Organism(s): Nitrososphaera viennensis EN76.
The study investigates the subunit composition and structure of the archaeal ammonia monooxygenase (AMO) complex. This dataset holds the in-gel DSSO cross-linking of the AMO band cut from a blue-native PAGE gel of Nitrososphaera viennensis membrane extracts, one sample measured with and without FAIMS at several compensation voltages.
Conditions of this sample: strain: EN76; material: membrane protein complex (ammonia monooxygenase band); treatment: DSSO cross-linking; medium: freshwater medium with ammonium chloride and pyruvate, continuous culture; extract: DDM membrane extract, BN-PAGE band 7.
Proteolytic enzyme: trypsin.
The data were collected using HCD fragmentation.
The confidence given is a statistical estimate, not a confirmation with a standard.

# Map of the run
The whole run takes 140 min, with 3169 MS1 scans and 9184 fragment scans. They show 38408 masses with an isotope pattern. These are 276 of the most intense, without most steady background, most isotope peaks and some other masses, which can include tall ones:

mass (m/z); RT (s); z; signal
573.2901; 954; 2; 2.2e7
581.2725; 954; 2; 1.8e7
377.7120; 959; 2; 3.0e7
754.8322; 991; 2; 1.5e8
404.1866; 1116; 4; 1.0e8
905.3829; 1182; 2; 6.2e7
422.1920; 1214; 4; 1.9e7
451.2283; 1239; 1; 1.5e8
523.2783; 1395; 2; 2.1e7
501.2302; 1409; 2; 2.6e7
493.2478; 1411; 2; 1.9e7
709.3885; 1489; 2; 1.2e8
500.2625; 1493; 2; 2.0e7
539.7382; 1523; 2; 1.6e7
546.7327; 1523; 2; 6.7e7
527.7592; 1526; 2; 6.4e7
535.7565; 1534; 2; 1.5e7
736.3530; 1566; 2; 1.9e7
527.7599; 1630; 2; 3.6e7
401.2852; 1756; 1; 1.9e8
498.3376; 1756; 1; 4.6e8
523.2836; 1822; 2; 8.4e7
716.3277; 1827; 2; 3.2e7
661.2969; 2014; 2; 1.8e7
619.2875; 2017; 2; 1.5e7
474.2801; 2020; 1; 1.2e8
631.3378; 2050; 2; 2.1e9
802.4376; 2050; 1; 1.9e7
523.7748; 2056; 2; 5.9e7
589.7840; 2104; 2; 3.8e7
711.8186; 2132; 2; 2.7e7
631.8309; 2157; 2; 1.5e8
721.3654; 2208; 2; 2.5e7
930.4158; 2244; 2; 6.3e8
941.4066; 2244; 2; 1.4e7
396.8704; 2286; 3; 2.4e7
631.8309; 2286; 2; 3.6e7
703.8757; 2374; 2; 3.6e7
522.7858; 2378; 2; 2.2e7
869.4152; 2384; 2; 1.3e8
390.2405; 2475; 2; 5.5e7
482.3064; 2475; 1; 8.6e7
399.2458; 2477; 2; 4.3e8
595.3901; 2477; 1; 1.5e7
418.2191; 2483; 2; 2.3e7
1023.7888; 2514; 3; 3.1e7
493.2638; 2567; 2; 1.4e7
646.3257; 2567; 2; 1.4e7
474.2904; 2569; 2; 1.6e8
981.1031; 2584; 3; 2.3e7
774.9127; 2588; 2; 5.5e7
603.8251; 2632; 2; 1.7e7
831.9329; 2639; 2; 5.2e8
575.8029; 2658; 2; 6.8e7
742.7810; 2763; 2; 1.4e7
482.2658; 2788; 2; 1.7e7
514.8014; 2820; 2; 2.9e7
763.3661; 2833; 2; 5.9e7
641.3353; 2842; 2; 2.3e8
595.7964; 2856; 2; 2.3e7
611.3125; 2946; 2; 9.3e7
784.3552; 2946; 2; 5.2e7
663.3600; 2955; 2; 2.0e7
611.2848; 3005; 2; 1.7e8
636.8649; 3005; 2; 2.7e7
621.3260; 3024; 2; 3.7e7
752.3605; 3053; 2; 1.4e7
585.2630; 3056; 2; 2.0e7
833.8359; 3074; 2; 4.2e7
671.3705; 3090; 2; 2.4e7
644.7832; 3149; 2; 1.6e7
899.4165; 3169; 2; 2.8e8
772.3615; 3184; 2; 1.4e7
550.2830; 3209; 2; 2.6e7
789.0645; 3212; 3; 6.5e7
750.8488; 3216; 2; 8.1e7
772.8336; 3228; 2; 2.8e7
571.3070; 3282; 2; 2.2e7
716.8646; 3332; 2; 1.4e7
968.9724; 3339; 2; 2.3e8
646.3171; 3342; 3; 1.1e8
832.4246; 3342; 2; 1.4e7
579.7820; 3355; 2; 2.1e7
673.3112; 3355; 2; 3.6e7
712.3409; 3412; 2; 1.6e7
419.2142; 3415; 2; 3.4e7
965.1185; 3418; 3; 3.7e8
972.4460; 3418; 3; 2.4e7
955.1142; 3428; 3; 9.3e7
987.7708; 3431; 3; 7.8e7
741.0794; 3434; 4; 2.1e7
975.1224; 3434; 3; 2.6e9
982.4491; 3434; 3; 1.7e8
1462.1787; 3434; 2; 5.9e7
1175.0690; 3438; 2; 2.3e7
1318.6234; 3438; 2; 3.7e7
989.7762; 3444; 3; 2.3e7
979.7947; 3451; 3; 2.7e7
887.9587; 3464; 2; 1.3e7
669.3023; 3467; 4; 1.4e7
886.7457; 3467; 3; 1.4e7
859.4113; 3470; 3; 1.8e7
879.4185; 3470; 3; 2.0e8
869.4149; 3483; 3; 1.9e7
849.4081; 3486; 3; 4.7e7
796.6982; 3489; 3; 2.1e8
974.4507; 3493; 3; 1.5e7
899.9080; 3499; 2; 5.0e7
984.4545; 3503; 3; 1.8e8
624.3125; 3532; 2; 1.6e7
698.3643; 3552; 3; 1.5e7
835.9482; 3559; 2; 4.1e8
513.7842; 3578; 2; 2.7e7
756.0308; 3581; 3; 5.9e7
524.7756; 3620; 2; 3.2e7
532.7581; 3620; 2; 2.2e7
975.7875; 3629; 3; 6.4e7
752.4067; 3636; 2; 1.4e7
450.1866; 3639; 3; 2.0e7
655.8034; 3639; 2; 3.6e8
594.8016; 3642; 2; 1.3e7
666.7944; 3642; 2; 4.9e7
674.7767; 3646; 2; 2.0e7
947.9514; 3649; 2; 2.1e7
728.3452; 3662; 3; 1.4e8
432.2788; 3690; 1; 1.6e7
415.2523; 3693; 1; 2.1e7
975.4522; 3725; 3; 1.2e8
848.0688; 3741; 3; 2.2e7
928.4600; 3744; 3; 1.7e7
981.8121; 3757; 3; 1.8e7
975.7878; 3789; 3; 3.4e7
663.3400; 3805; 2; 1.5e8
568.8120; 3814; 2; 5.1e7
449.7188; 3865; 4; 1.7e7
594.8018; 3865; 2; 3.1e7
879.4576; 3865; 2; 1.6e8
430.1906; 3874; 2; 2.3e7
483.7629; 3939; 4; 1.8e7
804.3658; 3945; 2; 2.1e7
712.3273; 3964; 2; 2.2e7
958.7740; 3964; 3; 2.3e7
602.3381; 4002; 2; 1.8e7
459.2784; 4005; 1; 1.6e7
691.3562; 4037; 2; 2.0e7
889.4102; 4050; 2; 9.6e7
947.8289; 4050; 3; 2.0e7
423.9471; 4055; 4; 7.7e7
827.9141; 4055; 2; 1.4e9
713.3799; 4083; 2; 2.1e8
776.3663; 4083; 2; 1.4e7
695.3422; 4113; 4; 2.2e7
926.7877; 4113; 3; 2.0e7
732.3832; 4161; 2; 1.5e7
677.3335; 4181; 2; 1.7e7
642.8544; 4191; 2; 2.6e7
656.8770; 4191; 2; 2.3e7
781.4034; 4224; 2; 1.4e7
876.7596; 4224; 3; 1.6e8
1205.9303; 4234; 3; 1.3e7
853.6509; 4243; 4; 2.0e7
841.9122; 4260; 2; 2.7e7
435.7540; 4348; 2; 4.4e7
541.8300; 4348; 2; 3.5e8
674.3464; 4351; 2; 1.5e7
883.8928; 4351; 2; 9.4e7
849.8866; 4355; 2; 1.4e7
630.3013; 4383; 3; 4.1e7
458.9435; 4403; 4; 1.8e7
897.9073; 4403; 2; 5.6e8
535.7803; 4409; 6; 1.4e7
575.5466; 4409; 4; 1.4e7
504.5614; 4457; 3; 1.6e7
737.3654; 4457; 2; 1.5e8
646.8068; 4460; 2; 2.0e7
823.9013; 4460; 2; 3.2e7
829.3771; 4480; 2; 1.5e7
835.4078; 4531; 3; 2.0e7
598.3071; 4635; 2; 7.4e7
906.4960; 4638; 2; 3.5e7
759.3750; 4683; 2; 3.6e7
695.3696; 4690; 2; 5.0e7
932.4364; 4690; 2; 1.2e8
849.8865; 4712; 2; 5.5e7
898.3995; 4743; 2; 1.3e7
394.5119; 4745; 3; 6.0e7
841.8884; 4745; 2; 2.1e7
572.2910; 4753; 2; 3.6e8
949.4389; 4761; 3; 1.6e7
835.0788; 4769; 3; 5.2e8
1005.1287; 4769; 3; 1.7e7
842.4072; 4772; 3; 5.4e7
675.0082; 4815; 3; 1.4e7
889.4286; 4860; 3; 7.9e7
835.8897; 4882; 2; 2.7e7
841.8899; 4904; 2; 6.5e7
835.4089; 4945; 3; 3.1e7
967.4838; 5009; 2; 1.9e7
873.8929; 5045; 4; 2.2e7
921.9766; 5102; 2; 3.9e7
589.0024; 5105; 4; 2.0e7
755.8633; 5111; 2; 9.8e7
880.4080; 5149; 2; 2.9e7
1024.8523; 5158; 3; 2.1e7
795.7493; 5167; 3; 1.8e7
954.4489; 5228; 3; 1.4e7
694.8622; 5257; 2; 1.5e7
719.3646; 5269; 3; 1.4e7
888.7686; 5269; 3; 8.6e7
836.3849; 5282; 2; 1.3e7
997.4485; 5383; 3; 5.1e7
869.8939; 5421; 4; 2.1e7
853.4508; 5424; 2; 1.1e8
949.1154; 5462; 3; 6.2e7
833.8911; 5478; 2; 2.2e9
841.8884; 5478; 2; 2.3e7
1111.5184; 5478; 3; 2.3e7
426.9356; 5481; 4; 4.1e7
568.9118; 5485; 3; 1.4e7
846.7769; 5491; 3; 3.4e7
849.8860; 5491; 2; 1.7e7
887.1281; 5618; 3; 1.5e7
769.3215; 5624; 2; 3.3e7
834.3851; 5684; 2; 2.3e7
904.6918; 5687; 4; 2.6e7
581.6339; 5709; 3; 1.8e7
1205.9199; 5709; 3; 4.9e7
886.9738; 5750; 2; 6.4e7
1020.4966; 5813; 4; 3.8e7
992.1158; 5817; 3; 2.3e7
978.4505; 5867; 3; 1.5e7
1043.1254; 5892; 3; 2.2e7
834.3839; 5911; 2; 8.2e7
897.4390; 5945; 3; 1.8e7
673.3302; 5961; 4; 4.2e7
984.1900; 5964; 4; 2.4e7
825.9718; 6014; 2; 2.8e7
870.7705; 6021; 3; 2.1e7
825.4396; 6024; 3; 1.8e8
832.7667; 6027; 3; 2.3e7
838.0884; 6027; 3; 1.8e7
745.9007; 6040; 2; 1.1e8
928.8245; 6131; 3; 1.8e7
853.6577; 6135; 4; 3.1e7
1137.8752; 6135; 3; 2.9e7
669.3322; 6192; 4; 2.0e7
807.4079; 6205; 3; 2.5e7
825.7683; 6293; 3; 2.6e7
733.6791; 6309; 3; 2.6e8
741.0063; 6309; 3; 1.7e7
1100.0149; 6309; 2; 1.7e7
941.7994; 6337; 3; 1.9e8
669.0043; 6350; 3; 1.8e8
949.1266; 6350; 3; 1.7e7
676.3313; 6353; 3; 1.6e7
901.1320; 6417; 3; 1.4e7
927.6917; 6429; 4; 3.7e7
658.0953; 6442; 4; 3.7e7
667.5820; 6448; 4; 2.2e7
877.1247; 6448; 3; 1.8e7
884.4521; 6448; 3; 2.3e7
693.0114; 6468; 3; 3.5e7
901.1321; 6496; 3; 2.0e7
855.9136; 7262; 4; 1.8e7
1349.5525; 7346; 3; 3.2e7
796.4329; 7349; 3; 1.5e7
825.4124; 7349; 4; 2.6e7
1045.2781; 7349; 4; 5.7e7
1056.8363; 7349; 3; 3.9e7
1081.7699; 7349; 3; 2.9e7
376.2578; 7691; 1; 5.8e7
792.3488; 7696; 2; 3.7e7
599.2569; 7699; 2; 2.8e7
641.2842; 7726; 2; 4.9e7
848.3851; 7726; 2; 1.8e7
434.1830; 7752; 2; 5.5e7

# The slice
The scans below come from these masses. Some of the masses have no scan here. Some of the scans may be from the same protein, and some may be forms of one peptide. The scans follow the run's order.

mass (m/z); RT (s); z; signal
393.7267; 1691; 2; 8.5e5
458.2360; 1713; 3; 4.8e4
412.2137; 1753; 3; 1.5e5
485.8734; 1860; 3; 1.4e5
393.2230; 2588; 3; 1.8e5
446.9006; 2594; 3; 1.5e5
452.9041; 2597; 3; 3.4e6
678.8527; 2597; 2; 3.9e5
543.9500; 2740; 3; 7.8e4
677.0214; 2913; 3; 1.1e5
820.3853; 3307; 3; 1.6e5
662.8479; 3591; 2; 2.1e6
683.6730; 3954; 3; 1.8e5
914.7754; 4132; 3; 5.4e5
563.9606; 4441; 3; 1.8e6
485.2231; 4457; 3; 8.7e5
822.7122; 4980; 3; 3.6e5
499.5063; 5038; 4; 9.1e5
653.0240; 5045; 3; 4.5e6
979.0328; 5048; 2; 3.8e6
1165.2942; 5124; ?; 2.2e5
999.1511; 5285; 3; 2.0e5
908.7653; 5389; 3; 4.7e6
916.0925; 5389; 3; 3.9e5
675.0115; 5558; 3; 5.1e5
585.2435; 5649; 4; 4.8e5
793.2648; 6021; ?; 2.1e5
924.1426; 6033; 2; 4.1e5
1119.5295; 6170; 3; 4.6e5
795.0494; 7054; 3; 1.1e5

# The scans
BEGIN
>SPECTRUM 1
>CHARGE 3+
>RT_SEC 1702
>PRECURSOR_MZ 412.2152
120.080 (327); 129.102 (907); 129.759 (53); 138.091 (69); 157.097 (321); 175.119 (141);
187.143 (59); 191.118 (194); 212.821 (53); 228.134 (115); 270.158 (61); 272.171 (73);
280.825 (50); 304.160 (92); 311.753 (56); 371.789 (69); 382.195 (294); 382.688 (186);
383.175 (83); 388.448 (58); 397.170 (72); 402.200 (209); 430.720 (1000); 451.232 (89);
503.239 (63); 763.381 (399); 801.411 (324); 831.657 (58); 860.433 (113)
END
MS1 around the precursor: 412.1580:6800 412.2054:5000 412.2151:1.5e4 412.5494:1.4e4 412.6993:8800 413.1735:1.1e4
Identified fragments: y1 +R at 175.119; y2 +P at 272.171; y6 at 763.381; y6²⁺ at 382.195; y7 +P at 860.433; y7²⁺ at 430.720; b2 +GV at 157.097; b3 +A at 228.134; a2 at 129.102; Imm-F at 120.080
First choice: GVAFPPEHQPR (0.99)

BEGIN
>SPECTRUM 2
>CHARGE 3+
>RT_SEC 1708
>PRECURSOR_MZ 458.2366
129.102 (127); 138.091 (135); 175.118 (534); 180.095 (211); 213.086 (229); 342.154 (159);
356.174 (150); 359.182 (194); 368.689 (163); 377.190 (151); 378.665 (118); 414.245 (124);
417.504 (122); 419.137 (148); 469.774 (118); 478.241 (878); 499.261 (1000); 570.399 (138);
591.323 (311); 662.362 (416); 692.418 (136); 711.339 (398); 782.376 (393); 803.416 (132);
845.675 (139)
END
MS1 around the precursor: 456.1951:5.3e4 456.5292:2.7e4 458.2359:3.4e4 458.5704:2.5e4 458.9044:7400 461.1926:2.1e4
Identified fragments: y1 +R at 175.118; y2 +W[+15.9949] at 377.190; y3 +T at 478.241; y4 +I at 591.323; y5 +A at 662.362; b4 at 499.261; b6 +PD at 711.339; b6²⁺ at 356.174; b7 +A at 782.376; y2-H2O at 359.182; PD internal at 213.086
First choice: IRDNPDAITW[+15.9949]R (0.90)

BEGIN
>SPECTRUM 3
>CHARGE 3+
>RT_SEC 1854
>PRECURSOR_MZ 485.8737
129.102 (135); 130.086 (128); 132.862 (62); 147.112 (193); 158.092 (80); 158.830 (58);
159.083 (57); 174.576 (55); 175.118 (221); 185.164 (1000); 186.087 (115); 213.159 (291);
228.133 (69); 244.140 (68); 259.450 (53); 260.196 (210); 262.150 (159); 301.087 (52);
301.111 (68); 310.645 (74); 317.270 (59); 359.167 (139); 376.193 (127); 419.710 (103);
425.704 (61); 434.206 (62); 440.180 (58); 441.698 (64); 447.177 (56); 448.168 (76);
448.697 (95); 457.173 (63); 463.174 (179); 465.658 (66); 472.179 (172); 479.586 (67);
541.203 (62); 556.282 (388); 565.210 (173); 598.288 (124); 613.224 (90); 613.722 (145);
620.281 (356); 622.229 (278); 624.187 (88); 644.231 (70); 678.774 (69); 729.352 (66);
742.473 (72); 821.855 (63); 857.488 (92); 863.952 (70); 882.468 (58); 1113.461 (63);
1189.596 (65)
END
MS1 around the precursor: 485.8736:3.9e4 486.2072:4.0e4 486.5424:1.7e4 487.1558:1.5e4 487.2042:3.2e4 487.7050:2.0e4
Identified fragments: y1 +R at 175.118; y2 +S at 262.150; y3 +N at 376.193; y5 +PM[+15.9949] at 620.281; y5²⁺ at 310.645; y8²⁺ +PSD[+23.9581] at 472.179; y10²⁺ +AD at 565.210; y11²⁺ +N at 622.229; y12²⁺ +L at 678.774; b2 +VL at 213.159; y1-NH3 at 158.092; y2-H2O at 244.140; y3-NH3 at 359.167; y5-CH4SO at 556.282; y8-CH4SO²⁺ at 440.180; y8-H2O²⁺ at 463.174; y11-H2O²⁺ at 613.224; y11-NH3²⁺ at 613.722; a2 at 185.164; NA internal at 186.087; LN internal at 228.133; NAD internal at 301.111
First choice: VLNADPSDPM[+15.9949]NSR with an aluminium ion in place of three protons (+23.958 Da) (unlocalised) (0.80); else VLNADPSDP[+15.9949]MNSR with an aluminium ion in place of three protons (+23.958 Da); the site is not settled (0.10)
The fragments leave the site open.

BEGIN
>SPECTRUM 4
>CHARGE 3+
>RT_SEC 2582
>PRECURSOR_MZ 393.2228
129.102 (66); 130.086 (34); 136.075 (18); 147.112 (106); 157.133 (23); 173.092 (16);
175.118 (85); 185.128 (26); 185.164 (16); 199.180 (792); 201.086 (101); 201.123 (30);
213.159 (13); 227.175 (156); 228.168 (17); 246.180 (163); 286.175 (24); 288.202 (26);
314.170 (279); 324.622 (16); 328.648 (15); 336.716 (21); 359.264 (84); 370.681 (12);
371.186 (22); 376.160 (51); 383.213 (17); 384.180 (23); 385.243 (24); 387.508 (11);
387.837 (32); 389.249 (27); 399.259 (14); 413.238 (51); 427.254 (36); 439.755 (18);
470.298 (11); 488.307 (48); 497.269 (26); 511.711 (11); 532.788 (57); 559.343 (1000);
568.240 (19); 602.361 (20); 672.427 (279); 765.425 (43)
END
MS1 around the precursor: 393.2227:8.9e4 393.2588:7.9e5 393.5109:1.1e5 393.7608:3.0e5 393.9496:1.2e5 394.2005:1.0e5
Identified fragments: y1 +R at 175.118; y2 +I at 288.202; y4 +NK[+72.0211] at 602.361; y5 +Y at 765.425; y5²⁺ at 383.213; y6²⁺ +I at 439.755; y7²⁺ +D at 497.269; y8²⁺ +A at 532.788; b2 +IA at 185.128; b4 +DI at 413.238; a2 at 157.133; a4 at 385.243; Imm-Y at 136.075
First choice: IADIYNK[+72.0211]IR (0.35)

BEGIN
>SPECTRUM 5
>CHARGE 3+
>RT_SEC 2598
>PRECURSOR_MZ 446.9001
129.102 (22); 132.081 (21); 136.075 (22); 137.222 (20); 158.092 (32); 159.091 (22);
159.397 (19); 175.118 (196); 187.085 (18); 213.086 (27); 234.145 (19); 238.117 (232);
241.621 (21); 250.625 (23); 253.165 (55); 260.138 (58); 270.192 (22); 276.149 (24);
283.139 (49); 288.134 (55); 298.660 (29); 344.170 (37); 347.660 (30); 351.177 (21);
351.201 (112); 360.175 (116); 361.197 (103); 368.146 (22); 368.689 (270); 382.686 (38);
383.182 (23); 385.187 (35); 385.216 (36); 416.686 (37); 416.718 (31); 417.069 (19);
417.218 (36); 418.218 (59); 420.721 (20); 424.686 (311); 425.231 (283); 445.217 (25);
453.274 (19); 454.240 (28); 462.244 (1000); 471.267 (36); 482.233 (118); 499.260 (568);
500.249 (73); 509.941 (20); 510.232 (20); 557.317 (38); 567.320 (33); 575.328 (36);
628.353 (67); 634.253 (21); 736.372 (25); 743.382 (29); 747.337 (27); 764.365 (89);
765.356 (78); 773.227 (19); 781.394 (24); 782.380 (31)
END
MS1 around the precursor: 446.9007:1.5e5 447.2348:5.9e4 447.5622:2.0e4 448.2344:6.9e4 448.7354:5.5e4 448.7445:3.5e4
Identified fragments: y1 +R at 175.118; y2 +W at 361.197; y3 +T at 462.244; y4 +I at 575.328; y6 +D[-18.0106]A at 743.382; y7²⁺ +P at 420.721; b2 +IR at 270.192; b3 +D at 385.216; b4 +N at 499.260; b5²⁺ +P at 298.660; b7 +D[-18.0106]A at 764.365; b7²⁺ at 382.686; y1-NH3 at 158.092; y2-NH3 at 344.170; y3-NH3 at 445.217; y4-H2O at 557.317; y5-H2O at 628.353; b2-NH3 at 253.165; b4-NH3 at 482.233; b4-NH3²⁺ at 241.621; b7-NH3 at 747.337; a4 at 471.267; a7 at 736.372; TW-CO internal at 260.138; TW internal at 288.134; Imm-W at 159.091
First choice: IRDNPD[-18.0106]AITWR (0.70)

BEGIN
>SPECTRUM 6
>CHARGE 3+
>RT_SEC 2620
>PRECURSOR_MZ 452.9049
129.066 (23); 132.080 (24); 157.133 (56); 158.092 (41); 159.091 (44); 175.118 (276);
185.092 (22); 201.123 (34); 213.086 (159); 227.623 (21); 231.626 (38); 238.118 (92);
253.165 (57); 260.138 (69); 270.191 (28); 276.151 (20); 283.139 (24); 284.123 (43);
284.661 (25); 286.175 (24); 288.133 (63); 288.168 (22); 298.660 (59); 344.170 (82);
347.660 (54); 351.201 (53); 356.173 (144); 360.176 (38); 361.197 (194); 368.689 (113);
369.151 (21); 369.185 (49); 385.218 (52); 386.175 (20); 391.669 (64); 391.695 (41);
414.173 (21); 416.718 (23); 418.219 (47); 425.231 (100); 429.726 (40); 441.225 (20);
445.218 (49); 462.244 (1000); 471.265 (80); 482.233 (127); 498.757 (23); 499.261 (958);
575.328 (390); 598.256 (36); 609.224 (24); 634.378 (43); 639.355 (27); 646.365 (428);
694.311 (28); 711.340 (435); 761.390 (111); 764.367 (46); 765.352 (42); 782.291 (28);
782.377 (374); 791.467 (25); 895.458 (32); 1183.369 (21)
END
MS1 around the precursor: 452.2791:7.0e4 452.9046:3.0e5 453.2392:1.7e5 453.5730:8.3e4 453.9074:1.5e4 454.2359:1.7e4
Compared with scan 2, the neutral mass is about 16.00 Da lighter. Shared peaks include scan 2's b4, b6, b6²⁺, b7 and y1. Moved by the same mass: that scan's y2 to 361.197, y3 to 462.244, y4 to 575.328, y5 to 646.365.
Identified fragments: y1 +R at 175.118; y2 +W at 361.197; y3 +T at 462.244; y3²⁺ at 231.626; y4 +I at 575.328; y4²⁺ at 288.168; y5 +A at 646.365; y6 +D at 761.390; y7²⁺ +P at 429.726; b2 +IR at 270.191; b3 +D at 385.218; b4 +N at 499.261; b5²⁺ +P at 298.660; b6 +D at 711.340; b6²⁺ at 356.173; b7 +A at 782.377; b7²⁺ at 391.695; b8 +I at 895.458; b9²⁺ +T at 498.757; y1-NH3 at 158.092; y2-NH3 at 344.170; y3-NH3 at 445.218; b2-NH3 at 253.165; b4-NH3 at 482.233; b6-NH3 at 694.311; b6-NH3²⁺ at 347.660; b7-H2O at 764.367; b7-NH3 at 765.352; a4 at 471.265; PD-CO internal at 185.092; PD internal at 213.086; TW-CO internal at 260.138; PDA internal at 284.123; AIT internal at 286.175; TW internal at 288.133; RDN internal at 386.175; Imm-W at 159.091
First choice: IRDNPDAITWR (0.99)

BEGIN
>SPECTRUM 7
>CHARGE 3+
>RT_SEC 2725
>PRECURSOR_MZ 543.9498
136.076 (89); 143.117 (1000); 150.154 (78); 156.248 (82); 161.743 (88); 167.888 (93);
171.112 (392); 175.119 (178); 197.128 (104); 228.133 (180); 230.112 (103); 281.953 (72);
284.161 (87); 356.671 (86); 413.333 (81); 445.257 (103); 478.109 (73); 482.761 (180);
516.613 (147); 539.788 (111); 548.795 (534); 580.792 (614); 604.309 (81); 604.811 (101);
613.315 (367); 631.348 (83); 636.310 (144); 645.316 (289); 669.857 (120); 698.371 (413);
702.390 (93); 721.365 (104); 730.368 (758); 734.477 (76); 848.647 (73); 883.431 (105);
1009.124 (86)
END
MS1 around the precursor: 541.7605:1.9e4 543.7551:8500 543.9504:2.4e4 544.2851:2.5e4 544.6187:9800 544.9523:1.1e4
Identified fragments: y1 +R at 175.119; y3 +NR at 445.257; y10²⁺ at 580.792; y11²⁺ +E at 645.316; y13²⁺ +GI at 730.368; b2 +GL at 171.112; b3 +G at 228.133; y10-CH4SO²⁺ at 548.795; y11-CH4SO²⁺ at 613.315; y11-H2O²⁺ at 636.310; y13-CH4SO²⁺ at 698.371; y13-H2O²⁺ at 721.365; a2 at 143.117; PV internal at 197.128
First choice: GLGIEPVM[+15.9949]VTGDNRR (0.90)

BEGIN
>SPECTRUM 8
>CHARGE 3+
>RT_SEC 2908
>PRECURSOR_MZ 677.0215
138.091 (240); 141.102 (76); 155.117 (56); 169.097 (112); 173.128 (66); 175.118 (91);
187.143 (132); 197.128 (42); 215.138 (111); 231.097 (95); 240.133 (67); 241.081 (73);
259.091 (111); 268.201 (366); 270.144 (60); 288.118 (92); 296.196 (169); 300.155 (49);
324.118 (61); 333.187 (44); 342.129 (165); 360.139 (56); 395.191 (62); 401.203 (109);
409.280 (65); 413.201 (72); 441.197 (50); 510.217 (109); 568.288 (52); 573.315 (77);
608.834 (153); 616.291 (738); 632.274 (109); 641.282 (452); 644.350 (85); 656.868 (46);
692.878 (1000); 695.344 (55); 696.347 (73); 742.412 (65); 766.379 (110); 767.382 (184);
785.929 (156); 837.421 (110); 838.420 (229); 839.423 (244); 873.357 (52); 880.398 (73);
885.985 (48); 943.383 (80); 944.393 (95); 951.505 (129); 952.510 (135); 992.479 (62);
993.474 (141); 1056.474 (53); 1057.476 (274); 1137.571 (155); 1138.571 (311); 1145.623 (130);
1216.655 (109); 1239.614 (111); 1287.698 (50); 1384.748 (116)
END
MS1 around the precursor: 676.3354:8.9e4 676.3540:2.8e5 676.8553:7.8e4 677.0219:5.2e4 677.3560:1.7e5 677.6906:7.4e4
Identified fragments: nothing assigned
First choice: unidentified

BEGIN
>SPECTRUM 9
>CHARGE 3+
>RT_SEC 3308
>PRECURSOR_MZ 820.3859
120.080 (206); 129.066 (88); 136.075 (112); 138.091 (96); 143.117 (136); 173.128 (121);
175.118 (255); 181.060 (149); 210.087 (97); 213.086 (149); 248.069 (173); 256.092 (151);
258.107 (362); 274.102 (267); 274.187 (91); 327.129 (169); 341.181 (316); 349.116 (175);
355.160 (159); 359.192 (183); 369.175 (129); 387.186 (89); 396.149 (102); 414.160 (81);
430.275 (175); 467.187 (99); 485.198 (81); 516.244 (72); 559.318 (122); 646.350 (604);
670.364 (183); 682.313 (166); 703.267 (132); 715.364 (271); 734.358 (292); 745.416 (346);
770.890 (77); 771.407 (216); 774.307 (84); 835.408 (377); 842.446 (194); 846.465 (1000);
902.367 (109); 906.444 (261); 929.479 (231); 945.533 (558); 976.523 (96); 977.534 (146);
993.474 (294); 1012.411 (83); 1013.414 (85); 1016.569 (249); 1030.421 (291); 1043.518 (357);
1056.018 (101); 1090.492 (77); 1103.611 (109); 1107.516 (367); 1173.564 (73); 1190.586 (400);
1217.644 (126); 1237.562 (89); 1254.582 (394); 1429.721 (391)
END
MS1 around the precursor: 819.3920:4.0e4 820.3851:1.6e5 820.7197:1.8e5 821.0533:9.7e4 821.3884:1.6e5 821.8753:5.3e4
Identified fragments: y1 +R at 175.118; y2 +V at 274.187; y4 +GV at 430.275; y5 +E at 559.318; y6 +S at 646.350; y7 +V at 745.416; y8 +T at 846.465; y9 +V at 945.533; y10 +A at 1016.569; y11 +S at 1103.611; y12 +N at 1217.644; y14 +PD at 1429.721; y14²⁺ at 715.364; y22²⁺ at 1056.018; b2 +SC[+57.0215] at 248.069; b3 +T at 349.116; b7 at 703.267; b8 +A at 774.307; b10 +GA at 902.367; b11 +Q at 1030.421; b11-H2O at 1012.411; AG internal at 129.066; PD internal at 213.086; SEG-H2O internal at 256.092; AGE internal at 258.107; SEG internal at 274.102; PDN internal at 327.129; PAGE internal at 355.160; SAVT internal at 359.192; PDNS internal at 414.160; PDNSA internal at 485.198; b11-H2O iso1 at 1013.414
First choice: SC[+57.0215]TPAGEAGAQPDNSAVTVSEGVVR (0.99)

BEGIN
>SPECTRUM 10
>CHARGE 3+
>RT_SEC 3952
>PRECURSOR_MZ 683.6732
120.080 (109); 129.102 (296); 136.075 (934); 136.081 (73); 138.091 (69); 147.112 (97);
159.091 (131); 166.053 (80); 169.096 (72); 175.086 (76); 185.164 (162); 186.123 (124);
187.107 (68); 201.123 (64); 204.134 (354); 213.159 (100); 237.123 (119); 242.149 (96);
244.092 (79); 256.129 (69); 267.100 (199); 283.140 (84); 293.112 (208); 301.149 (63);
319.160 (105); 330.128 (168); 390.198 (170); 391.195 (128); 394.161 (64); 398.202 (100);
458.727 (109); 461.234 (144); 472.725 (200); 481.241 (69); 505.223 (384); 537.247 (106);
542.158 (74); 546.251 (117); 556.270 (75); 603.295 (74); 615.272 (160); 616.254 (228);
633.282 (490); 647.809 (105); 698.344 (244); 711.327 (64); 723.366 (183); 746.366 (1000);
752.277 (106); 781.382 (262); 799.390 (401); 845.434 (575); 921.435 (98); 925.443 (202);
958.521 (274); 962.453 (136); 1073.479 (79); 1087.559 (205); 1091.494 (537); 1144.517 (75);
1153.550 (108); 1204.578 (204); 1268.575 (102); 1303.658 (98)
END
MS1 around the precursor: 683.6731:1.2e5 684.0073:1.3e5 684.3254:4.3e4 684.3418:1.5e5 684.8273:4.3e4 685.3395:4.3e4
Identified fragments: y1 +K at 147.112; y2 +G at 204.134; y3 +D at 319.160; y4 +A at 390.198; y5 +D at 505.223; y6 +Q at 633.282; y7 +I at 746.366; y8 +V at 845.434; y9 +L at 958.521; y10 +E at 1087.559; b3 +DGK at 301.149; b4 +P at 398.202; b6 +AS at 556.270; b8 +AA at 698.344; b9 +T at 799.390; b10 +Y at 962.453; b11 +E at 1091.494; b11²⁺ at 546.251; b12 +L at 1204.578; b13 +V at 1303.658; y1-H2O at 129.102; y2-H2O at 186.123; y2-NH3 at 187.107; y6-H2O at 615.272; y6-NH3 at 616.254; b3-H2O at 283.140; b9-H2O at 781.382; b9-H2O²⁺ at 391.195; b10-H2O²⁺ at 472.725; b11-H2O at 1073.479; b11-H2O²⁺ at 537.247; PA internal at 169.096; LV-CO internal at 185.164; LV internal at 213.159; IQ internal at 242.149; QD internal at 244.092; PAS internal at 256.129; YE internal at 293.112; TYE internal at 394.161; Imm-Y at 136.075
First choice: DGKPASAATYELVIQDADGK (0.99)

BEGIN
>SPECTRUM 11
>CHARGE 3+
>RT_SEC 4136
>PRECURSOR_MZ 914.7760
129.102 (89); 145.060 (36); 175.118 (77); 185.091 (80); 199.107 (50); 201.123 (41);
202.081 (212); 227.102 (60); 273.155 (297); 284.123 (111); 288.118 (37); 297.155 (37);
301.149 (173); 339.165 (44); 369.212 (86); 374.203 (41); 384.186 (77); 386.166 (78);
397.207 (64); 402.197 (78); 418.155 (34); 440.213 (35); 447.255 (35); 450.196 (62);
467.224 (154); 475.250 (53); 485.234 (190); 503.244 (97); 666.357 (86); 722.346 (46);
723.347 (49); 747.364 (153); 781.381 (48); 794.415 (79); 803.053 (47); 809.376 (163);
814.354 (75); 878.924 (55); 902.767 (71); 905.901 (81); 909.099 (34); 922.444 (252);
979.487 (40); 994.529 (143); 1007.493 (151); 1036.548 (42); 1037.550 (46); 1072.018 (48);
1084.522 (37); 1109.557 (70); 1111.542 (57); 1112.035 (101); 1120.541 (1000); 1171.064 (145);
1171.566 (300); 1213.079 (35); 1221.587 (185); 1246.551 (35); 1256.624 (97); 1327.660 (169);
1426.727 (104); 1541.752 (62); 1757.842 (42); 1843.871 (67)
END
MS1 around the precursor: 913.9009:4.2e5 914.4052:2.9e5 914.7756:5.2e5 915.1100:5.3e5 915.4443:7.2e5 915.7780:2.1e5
Identified fragments: nothing assigned
First choice: unassigned

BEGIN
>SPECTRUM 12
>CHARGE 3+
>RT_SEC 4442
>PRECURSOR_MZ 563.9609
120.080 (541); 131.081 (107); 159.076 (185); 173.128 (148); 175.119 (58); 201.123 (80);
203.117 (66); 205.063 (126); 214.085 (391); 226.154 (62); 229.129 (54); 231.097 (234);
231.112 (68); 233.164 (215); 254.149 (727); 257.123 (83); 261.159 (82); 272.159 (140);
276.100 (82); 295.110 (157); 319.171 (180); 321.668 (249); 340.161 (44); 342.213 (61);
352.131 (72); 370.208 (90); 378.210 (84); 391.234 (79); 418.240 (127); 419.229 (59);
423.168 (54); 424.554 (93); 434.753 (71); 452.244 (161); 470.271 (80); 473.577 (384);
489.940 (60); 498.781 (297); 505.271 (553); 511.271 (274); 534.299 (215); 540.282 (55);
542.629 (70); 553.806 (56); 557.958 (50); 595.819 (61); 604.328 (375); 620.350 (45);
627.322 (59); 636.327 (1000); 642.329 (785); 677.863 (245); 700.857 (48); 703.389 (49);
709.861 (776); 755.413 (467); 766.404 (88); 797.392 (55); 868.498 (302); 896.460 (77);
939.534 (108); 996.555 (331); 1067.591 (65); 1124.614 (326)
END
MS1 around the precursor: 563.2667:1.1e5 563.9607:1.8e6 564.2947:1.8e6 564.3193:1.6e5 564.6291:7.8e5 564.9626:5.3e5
Identified fragments: y1 +R at 175.119; y3 +GS at 319.171; y4 +V at 418.240; y5 +S at 505.271; y6 +H at 642.329; y6²⁺ at 321.668; y7 +L at 755.413; y7²⁺ at 378.210; y8 +L at 868.498; y8²⁺ at 434.753; y9 +A at 939.534; y9²⁺ at 470.271; y10 +G at 996.555; y10²⁺ at 498.781; y11 +A at 1067.591; y11²⁺ at 534.299; y12 +G at 1124.614; y13²⁺ +M[+15.9949] at 636.327; y14²⁺ +F at 709.861; y14³⁺ at 473.577; y15²⁺ +L at 766.404; y15³⁺ at 511.271; y16³⁺ +S at 540.282; b2 +AS at 159.076; b3 +L at 272.159; b4 +F at 419.229; y12-H2O²⁺ at 553.806; y13-CH4SO²⁺ at 604.328; y13-H2O²⁺ at 627.322; y14-CH4SO²⁺ at 677.863; y14-H2O²⁺ at 700.857; b3-H2O at 254.149; a2 at 131.081; a4 at 391.234; p-CH4SO³⁺ at 542.629; p-H2O³⁺ at 557.958; SL-CO internal at 173.128; SL internal at 201.123; M[+15.9949]G internal at 205.063; LF-CO internal at 233.164; GAGA internal at 257.123; LF internal at 261.159; M[+15.9949]GA internal at 276.100; FM[+15.9949] internal at 295.110; FM[+15.9949]G internal at 352.131; FM[+15.9949]GA internal at 423.168; Imm-F at 120.080
First choice: ASLFM[+15.9949]GAGALLHSVGSR (0.99)

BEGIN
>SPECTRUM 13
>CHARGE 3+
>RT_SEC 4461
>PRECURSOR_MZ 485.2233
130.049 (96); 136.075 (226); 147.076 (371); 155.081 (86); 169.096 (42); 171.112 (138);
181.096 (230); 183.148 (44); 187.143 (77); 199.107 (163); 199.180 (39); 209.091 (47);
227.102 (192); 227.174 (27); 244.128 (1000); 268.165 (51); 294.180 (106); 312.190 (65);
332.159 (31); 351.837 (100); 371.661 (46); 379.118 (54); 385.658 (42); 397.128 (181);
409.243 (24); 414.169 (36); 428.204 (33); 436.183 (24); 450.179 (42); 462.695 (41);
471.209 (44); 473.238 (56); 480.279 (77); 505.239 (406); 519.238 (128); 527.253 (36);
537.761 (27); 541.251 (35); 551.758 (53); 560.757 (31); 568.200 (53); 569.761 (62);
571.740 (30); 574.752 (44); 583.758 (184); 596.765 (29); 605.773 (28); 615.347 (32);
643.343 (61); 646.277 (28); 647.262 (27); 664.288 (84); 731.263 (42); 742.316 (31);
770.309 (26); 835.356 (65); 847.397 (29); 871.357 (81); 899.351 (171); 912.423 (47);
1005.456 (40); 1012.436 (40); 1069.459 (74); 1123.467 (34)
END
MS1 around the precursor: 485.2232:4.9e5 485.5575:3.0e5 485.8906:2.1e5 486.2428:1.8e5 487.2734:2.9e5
Identified fragments: nothing assigned
First choice: no reliable match

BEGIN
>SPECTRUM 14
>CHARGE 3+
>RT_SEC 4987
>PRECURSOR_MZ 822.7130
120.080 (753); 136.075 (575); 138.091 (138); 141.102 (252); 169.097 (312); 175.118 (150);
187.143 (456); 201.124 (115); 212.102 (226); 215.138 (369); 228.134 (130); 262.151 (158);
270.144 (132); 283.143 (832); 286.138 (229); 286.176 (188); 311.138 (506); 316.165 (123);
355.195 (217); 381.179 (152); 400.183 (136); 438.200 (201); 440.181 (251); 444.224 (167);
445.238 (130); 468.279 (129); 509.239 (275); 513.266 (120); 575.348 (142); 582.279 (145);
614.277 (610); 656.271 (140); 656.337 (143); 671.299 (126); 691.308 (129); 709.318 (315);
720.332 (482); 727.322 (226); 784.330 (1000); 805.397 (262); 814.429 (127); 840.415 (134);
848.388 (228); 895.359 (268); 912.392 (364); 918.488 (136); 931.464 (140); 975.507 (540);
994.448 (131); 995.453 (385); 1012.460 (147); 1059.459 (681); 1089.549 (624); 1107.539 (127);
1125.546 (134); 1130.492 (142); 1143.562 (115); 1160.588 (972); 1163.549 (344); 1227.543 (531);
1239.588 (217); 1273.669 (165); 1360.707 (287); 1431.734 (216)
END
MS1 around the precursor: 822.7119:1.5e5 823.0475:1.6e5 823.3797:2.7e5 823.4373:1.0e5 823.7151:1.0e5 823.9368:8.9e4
Identified fragments: y3 +M[+15.9949]SK at 381.179; y4 +G at 438.200; y5 +A at 509.239; y6 +M[+15.9949] at 656.271; y8 +GA at 784.330; y9 +Q at 912.392; y10 +F at 1059.459; y11 +A at 1130.492; y12 +P at 1227.543; y12²⁺ at 614.277; y13²⁺ +N at 671.299; b2 +YF at 311.138; b3 +E at 440.181; b6 +STV at 727.322; b7 +I at 840.415; b9 +DG at 1012.460; b10 +I at 1125.546; b11 +N at 1239.588; y5-CH4SO at 445.238; y8-CH4SO at 720.332; y9-CH4SO at 848.388; y9-NH3 at 895.359; y10-CH4SO at 995.453; y12-CH4SO at 1163.549; y12-CH4SO²⁺ at 582.279; b6-H2O at 709.318; b9-H2O at 994.448; b10-H2O at 1107.539; a2 at 283.143; PA-CO internal at 141.102; PA internal at 169.097; TV internal at 201.124; NP internal at 212.102; IN internal at 228.134; IDG internal at 286.138; PAF internal at 316.165; DGIN internal at 400.183; PAFQ internal at 444.224; Imm-F at 120.080; Imm-Y at 136.075
First choice: YFESTVIDGINPAFQGAM[+15.9949]AGM[+15.9949]SK (0.99)

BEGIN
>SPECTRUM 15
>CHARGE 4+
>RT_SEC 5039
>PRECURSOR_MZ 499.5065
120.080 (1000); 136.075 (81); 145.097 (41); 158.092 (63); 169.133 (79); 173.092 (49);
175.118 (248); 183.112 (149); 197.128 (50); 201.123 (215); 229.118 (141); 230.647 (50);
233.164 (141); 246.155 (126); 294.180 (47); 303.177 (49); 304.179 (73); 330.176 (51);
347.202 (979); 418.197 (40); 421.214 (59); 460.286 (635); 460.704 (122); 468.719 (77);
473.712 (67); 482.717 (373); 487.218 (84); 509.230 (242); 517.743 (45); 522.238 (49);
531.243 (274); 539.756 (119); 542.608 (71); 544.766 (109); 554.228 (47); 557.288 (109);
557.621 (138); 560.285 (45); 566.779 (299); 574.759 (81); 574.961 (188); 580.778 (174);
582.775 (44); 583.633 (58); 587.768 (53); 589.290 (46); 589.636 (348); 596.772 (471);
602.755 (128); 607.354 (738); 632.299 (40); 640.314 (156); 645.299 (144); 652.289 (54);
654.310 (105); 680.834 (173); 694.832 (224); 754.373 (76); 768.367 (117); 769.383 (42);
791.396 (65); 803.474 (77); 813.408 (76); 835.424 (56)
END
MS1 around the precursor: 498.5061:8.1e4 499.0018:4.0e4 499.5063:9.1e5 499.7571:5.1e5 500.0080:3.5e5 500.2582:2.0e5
Identified fragments: y1 +R at 175.118; y2 +A at 246.155; y3 +T at 347.202; y4 +I at 460.286; y4²⁺ at 230.647; y5 +F at 607.354; y5²⁺ at 304.179; y7 +PV at 803.474; y15²⁺ at 835.424; b2 +LD at 229.118; y1-NH3 at 158.092; y3-NH3 at 330.176; a2 at 201.123; TA-CO internal at 145.097; PV-CO internal at 169.133; TA internal at 173.092; PV internal at 197.128; PPV internal at 294.180; Imm-F at 120.080
First choice: LDPPVITSTTEPVFITAR with a calcium ion in place of two protons (+37.947 Da); the site is not settled (0.90)

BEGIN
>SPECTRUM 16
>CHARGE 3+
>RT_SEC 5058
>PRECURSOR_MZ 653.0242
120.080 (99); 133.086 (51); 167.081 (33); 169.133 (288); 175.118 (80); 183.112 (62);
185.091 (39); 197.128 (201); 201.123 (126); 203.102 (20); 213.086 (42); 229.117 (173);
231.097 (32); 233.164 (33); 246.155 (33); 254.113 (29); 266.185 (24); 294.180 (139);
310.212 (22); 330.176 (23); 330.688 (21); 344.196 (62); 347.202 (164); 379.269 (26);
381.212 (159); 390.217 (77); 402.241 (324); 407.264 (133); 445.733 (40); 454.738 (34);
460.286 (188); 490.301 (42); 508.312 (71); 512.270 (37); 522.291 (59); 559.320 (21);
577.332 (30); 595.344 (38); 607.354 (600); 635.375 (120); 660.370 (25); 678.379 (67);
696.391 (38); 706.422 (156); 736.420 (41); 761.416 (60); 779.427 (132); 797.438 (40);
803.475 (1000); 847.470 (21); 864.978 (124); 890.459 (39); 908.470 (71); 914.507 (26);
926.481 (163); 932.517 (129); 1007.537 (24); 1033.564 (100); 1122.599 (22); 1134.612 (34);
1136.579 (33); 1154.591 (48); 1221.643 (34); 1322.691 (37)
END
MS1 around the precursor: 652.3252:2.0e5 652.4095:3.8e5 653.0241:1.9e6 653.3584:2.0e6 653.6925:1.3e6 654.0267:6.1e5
Against scan 15, this peptide measures about 37.95 Da lighter. Recurring here: that scan's b2, y1, y2, y3, y4, y5 and y7.
Identified fragments: y1 +R at 175.118; y2 +A at 246.155; y3 +T at 347.202; y4 +I at 460.286; y5 +F at 607.354; y6 +V at 706.422; y7 +P at 803.475; y7²⁺ at 402.241; y8 +E at 932.517; y9 +T at 1033.564; y10 +T at 1134.612; y11 +S at 1221.643; y12 +T at 1322.691; y16²⁺ at 864.978; b2 +LD at 229.117; b5 +PPV at 522.291; b6 +I at 635.375; b7 +T at 736.420; b11 at 1154.591; y3-NH3 at 330.176; y8-H2O at 914.507; b10-H2O at 1007.537; b11-H2O at 1136.579; a2 at 201.123; PV-CO internal at 169.133; DP-CO internal at 185.091; PV internal at 197.128; TT internal at 203.102; DP internal at 213.086; TE internal at 231.097; PPV internal at 294.180; PVI internal at 310.212; PVF internal at 344.196; PPVI internal at 407.264; PPVIT internal at 508.312; PPVITS internal at 595.344; Imm-F at 120.080
First choice: LDPPVITSTTEPVFITAR (0.99)

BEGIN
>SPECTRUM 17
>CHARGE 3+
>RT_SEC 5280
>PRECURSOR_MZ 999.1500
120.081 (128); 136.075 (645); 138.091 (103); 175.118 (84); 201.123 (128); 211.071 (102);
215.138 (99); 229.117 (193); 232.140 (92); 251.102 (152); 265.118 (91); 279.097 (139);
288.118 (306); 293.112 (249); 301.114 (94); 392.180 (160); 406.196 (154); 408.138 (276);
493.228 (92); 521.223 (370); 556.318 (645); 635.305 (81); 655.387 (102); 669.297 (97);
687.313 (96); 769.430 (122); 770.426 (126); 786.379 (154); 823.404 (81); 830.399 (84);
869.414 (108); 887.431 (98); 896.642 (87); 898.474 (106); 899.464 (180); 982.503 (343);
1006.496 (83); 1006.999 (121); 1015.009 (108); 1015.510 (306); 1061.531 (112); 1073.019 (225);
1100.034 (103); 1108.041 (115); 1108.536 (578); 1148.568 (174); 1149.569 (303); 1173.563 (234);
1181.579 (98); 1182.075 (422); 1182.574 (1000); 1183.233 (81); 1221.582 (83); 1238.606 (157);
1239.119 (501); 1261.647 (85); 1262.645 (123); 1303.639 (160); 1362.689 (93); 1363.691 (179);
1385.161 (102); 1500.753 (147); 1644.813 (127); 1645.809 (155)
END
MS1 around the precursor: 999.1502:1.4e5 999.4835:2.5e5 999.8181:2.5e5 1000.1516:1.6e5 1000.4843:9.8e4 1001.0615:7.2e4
Identified fragments: y1 +R at 175.118; y2 +G at 232.140; y5 +PLN at 556.318; y6 +V at 655.387; y7 +N at 769.430; y8 +E at 898.474; y9 +Y at 1061.531; y10 +S at 1148.568; y11 +L at 1261.647; y12 +T at 1362.689; y19²⁺ at 1015.009; y21²⁺ +AD at 1108.041; y22²⁺ +F at 1181.579; b2 +ID at 229.117; b3 +Y at 392.180; b4 +E at 521.223; y19-NH3²⁺ at 1006.496; a2 at 201.123; a4 at 493.228; DGQ internal at 301.114; YEL internal at 406.196; DYE internal at 408.138; Imm-F at 120.081; Imm-Y at 136.075; y19-NH3²⁺ iso1 at 1006.999; y11 iso1 at 1262.645
First choice: IDYELFADGQSLGSHTLSYENVPLNGR (0.99)

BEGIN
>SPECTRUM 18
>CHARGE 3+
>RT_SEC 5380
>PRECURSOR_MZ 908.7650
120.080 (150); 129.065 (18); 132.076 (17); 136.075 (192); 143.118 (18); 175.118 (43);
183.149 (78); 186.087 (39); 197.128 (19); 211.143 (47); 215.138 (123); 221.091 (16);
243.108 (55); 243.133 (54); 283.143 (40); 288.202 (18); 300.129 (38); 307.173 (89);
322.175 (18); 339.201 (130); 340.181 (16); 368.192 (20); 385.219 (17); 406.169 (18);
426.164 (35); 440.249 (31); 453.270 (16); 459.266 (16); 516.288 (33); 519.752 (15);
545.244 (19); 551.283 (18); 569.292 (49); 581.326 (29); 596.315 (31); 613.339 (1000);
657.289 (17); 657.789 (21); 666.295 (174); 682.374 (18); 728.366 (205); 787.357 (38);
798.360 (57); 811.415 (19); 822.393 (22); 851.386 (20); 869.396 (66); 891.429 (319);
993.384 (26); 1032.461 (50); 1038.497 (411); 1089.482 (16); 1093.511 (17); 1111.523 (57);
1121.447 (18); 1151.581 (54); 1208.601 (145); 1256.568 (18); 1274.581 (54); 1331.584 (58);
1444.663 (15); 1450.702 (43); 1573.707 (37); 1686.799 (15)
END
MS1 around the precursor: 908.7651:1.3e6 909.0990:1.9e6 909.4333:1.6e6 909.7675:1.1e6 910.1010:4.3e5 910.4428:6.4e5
Identified fragments: y1 +R at 175.118; y2 +L at 288.202; y4 +GN at 459.266; y5 +G at 516.288; y6 +P at 613.339; y6²⁺ at 307.173; y7 +D at 728.366; y8 +Y at 891.429; y9 +F at 1038.497; y9²⁺ at 519.752; y10 +L at 1151.581; y11 +G at 1208.601; y14 +GGQ at 1450.702; b2 +EI at 243.133; b3 +P at 340.181; b4 +I at 453.270; b5 +Q at 581.326; b6 +T at 682.374; b7 +E at 811.415; b11 at 1111.523; b12 +Y at 1274.581; b16 at 1573.707; b17 +L at 1686.799; y3-NH3 at 385.219; y6-NH3 at 596.315; b3-H2O at 322.175; b11-H2O at 1093.511; b12-H2O at 1256.568; a2 at 215.138; IP-CO internal at 183.149; GQ internal at 186.087; IP internal at 211.143; YG internal at 221.091; GGQ internal at 243.108; GGQG internal at 300.129; PIQ internal at 339.201; YGGQ internal at 406.169; FYD internal at 426.164; PIQT internal at 440.249; PIQTE internal at 569.292; Imm-F at 120.080; Imm-Y at 136.075
First choice: EIPIQTEGGDAYGGQGLFYDPGGNLR (0.99)

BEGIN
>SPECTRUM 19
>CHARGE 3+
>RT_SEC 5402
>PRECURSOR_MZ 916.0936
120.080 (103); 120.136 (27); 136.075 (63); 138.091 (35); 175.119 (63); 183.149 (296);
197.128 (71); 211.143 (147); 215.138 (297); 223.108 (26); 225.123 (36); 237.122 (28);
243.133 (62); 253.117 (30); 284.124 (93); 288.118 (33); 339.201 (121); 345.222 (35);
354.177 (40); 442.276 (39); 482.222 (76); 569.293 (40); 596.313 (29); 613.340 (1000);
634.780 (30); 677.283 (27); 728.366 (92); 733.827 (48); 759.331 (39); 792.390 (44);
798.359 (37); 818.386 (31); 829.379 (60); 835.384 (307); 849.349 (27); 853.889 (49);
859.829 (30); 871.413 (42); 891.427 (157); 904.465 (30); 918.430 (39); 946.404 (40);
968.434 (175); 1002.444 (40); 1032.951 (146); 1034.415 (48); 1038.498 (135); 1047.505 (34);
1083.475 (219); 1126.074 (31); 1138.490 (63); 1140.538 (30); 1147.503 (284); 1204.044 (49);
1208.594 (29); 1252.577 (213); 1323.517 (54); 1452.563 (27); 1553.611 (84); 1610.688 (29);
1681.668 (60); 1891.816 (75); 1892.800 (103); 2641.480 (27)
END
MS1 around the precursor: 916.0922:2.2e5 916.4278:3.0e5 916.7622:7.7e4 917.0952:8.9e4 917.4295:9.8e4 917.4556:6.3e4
Identified fragments: nothing assigned
First choice: unknown

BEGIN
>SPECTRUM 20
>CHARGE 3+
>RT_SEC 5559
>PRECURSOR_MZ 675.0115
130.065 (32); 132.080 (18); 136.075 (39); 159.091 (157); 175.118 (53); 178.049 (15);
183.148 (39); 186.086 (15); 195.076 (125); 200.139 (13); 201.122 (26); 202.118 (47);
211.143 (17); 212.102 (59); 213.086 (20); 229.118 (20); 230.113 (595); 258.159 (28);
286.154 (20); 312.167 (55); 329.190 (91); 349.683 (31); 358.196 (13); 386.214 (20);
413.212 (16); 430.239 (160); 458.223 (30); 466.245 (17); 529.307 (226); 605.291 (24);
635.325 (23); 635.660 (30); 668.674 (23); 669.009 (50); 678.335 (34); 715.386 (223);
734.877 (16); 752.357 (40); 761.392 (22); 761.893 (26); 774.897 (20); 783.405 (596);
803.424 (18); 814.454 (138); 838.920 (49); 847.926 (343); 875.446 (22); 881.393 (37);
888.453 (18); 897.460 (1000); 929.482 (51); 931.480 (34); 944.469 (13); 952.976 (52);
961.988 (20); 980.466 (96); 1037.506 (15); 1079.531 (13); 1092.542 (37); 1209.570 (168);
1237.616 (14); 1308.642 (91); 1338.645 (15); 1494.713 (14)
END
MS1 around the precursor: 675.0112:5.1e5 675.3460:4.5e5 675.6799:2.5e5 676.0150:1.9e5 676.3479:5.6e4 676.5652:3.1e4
Identified fragments: nothing assigned
First choice: no peptide assigned

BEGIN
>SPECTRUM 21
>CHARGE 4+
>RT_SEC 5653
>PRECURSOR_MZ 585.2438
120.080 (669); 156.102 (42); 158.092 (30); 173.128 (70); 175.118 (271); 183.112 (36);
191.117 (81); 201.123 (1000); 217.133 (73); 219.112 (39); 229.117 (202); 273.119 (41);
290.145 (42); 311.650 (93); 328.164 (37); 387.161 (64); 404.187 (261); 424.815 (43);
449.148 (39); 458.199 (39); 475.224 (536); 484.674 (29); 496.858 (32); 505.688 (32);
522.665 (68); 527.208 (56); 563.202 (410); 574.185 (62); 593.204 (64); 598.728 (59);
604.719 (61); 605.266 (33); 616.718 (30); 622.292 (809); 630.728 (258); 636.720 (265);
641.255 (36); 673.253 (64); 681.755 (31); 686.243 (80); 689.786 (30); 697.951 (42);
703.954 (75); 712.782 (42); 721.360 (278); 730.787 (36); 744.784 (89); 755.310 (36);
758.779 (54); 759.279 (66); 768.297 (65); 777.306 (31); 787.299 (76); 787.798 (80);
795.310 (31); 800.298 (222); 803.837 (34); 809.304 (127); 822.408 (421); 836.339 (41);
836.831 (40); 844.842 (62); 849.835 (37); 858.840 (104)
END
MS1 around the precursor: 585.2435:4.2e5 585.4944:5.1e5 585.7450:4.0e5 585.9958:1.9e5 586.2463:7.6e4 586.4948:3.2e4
Identified fragments: y1 +R at 175.118; y2 +D at 290.145; y3 +N at 404.187; y4 +A at 475.224; y5 +F at 622.292; y5²⁺ at 311.650; y6 +V at 721.360; y7 +T at 822.408; b2 +DI at 229.117; y1-NH3 at 158.092; y2-NH3 at 273.119; y3-NH3 at 387.161; y4-NH3 at 458.199; y5-NH3 at 605.266; a2 at 201.123; FA-CO internal at 191.117; FA internal at 219.112; Imm-F at 120.080
First choice: DIIDSQGDAGDM[+15.9949]PFTVFANDR plus a calcium ion in place of two protons (+37.947 Da), site not determined (0.40)

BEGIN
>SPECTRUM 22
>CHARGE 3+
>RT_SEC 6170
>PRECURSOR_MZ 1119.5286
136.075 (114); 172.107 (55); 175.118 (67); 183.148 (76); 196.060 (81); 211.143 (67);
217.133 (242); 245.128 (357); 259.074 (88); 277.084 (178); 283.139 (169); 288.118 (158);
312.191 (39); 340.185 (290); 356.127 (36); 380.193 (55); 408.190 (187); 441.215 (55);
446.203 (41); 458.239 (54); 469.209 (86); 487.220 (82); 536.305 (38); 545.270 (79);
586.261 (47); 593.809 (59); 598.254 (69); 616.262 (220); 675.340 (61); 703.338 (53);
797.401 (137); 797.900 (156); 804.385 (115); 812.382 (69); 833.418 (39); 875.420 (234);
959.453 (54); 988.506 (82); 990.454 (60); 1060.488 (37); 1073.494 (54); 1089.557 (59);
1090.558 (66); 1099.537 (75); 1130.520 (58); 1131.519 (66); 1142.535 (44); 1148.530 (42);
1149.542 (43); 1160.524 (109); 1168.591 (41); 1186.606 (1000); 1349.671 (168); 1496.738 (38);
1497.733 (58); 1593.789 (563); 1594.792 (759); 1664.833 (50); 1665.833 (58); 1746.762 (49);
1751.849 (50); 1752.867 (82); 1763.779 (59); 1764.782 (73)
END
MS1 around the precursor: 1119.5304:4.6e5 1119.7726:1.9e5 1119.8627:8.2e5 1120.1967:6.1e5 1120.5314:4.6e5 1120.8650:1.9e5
Identified fragments: y1 +R at 175.118; y5 at 703.338; y6 +T at 804.385; y7 +A at 875.420; y8 +I at 988.506; y9 +T at 1089.557; y10 +P at 1186.606; y10²⁺ at 593.809; y11 +Y at 1349.671; y11²⁺ at 675.340; y12 +F at 1496.738; y13 +P at 1593.789; y13²⁺ at 797.401; y14 +A at 1664.833; y15 +S at 1751.849; y20²⁺ at 1142.535; b2 +EM[+15.9949] at 277.084; b4 +PL at 487.220; b5 +E at 616.262; b7 +PV at 812.382; b8 +F at 959.453; b9 +N at 1073.494; b10 +S at 1160.524; b16 at 1763.779; y10-H2O at 1168.591; b2-H2O at 259.074; b3-H2O at 356.127; b4-H2O at 469.209; b5-H2O at 598.254; b16-NH3 at 1746.762; PL-CO internal at 183.148; PL internal at 211.143; PF-CO internal at 217.133; PF internal at 245.128; PGQ internal at 283.139; PTI internal at 312.191; PLE internal at 340.185; PFY internal at 408.190; FNSP internal at 446.203; PVFN internal at 458.239; PLEPV internal at 536.305; PVFNS internal at 545.270; Imm-Y at 136.075; y13²⁺ iso1 at 797.900; y9 iso1 at 1090.558; y12 iso1 at 1497.733; y13 iso1 at 1594.792; y14 iso1 at 1665.833; y15 iso1 at 1752.867; b16 iso1 at 1764.782
First choice: EM[+15.9949]PLEPVFNSPGQYSAPFYPTIATTYTYR (0.99)

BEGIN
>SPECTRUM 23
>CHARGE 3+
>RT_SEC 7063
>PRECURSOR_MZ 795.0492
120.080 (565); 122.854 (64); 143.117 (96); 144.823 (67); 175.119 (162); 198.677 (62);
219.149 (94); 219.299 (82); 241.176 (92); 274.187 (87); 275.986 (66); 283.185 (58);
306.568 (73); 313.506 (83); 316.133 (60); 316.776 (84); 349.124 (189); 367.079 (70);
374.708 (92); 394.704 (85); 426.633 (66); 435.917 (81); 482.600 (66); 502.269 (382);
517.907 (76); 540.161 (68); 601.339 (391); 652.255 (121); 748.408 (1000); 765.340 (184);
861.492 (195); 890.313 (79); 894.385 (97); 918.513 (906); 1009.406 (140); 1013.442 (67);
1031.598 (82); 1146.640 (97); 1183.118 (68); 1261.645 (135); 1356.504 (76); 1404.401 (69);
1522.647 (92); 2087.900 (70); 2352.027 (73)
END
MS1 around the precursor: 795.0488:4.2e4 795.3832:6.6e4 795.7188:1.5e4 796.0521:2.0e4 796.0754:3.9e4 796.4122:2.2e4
Identified fragments: y1 +R at 175.119; y2 +V at 274.187; y4 +NN at 502.269; y5 +V at 601.339; y6 +F at 748.408; y6²⁺ at 374.708; y7 +I at 861.492; y8 +G at 918.513; y9 +I at 1031.598; y11 +DD at 1261.645; b6 at 652.255; b7 +I at 765.340; b8 +E at 894.385; b9 +D at 1009.406; b14 at 1522.647; Imm-F at 120.080
First choice: DSFSSQIEDIDDIGIFVNNVR (0.99)

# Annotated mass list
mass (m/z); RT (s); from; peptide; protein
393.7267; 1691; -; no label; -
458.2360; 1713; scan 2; IRDNPDAITW[+15.9949]R; Late embryogenesis abundant protein LEA-2 subgroup domain-containing protein (A0A060HQV1)
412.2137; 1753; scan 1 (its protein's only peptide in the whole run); GVAFPPEHQPR; topoI (rests on one peptide)
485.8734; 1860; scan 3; VLNADPSDPM[+15.9949]NSR + an aluminium ion in place of three protons (+23.958 Da) (site open) (site uncertain); Uncharacterized protein (A0A060HQ44)
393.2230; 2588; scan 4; IADIYNK[+72.0211]IR (only a guess); Late embryogenesis abundant protein LEA-2 subgroup domain-containing protein (A0A060HQV1), if the peptide is right
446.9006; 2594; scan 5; IRDNPD[-18.0106]AITWR (uncertain); Late embryogenesis abundant protein LEA-2 subgroup domain-containing protein (A0A060HQV1), if the peptide is right
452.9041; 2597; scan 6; IRDNPDAITWR; Late embryogenesis abundant protein LEA-2 subgroup domain-containing protein (A0A060HQV1)
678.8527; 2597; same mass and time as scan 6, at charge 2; IRDNPDAITWR; Late embryogenesis abundant protein LEA-2 subgroup domain-containing protein (A0A060HQV1)
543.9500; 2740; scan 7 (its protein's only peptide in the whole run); GLGIEPVM[+15.9949]VTGDNRR; copA1 (rests on one peptide)
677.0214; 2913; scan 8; no label; -
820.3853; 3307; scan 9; SC[+57.0215]TPAGEAGAQPDNSAVTVSEGVVR; Uncharacterized protein (A0A060HQ44)
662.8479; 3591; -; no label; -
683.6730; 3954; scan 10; DGKPASAATYELVIQDADGK; Uncharacterized protein (A0A060HKP0)
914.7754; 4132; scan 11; no label; -
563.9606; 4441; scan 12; ASLFM[+15.9949]GAGALLHSVGSR; nuoL
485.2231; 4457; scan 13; no label; -
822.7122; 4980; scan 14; YFESTVIDGINPAFQGAM[+15.9949]AGM[+15.9949]SK; nuoL
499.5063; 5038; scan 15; LDPPVITSTTEPVFITAR plus a calcium ion in place of two protons (+37.947 Da), site not determined; Uncharacterized protein (A0A060HKP0)
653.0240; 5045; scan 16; LDPPVITSTTEPVFITAR; Uncharacterized protein (A0A060HKP0)
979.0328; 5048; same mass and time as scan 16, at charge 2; LDPPVITSTTEPVFITAR; Uncharacterized protein (A0A060HKP0)
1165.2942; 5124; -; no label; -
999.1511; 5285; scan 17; IDYELFADGQSLGSHTLSYENVPLNGR; Late embryogenesis abundant protein LEA-2 subgroup domain-containing protein (A0A060HQV1)
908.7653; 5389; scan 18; EIPIQTEGGDAYGGQGLFYDPGGNLR; Uncharacterized protein (A0A060HKP0)
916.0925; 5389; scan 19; no label; -
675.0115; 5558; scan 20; no label; -
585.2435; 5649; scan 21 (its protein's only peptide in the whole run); DIIDSQGDAGDM[+15.9949]PFTVFANDR with a calcium ion in place of two protons (+37.947 Da) (unlocalised) (only a guess); PEFG-CTERM sorting domain-containing protein (A0A060HTW6), if the peptide is right (rests on one peptide)
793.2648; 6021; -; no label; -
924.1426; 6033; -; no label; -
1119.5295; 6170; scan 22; EM[+15.9949]PLEPVFNSPGQYSAPFYPTIATTYTYR; Uncharacterized protein (A0A060HQ44)
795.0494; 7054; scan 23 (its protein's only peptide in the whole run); DSFSSQIEDIDDIGIFVNNVR; Stage II sporulation protein M (A0A060HT57) (rests on one peptide)

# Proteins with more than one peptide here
- Scans 2, 6 and 17: 2 peptides of Late embryogenesis abundant protein LEA-2 subgroup domain-containing protein (NVIE_013120, A0A060HQV1). These scans cover residues 76-102 and 133-143 of its 165 residues. Scans 4 and 5 may belong here too.
- Scans 3, 9 and 22: 3 peptides of Uncharacterized protein (NVIE_1457, A0A060HQ44). These scans cover residues 62-74, 100-128 and 143-167 of its 251 residues.
- Scans 10, 15, 16 and 18: 3 peptides of Uncharacterized protein (NVIE_028080, A0A060HKP0). These scans cover residues 51-68, 93-118 and 366-385 of its 463 residues.
- Scans 12 and 14: 2 peptides of NADH-quinone oxidoreductase subunit L (nuoL, A0A060HJE3). These scans cover residues 387-403 and 635-657 of its 687 residues.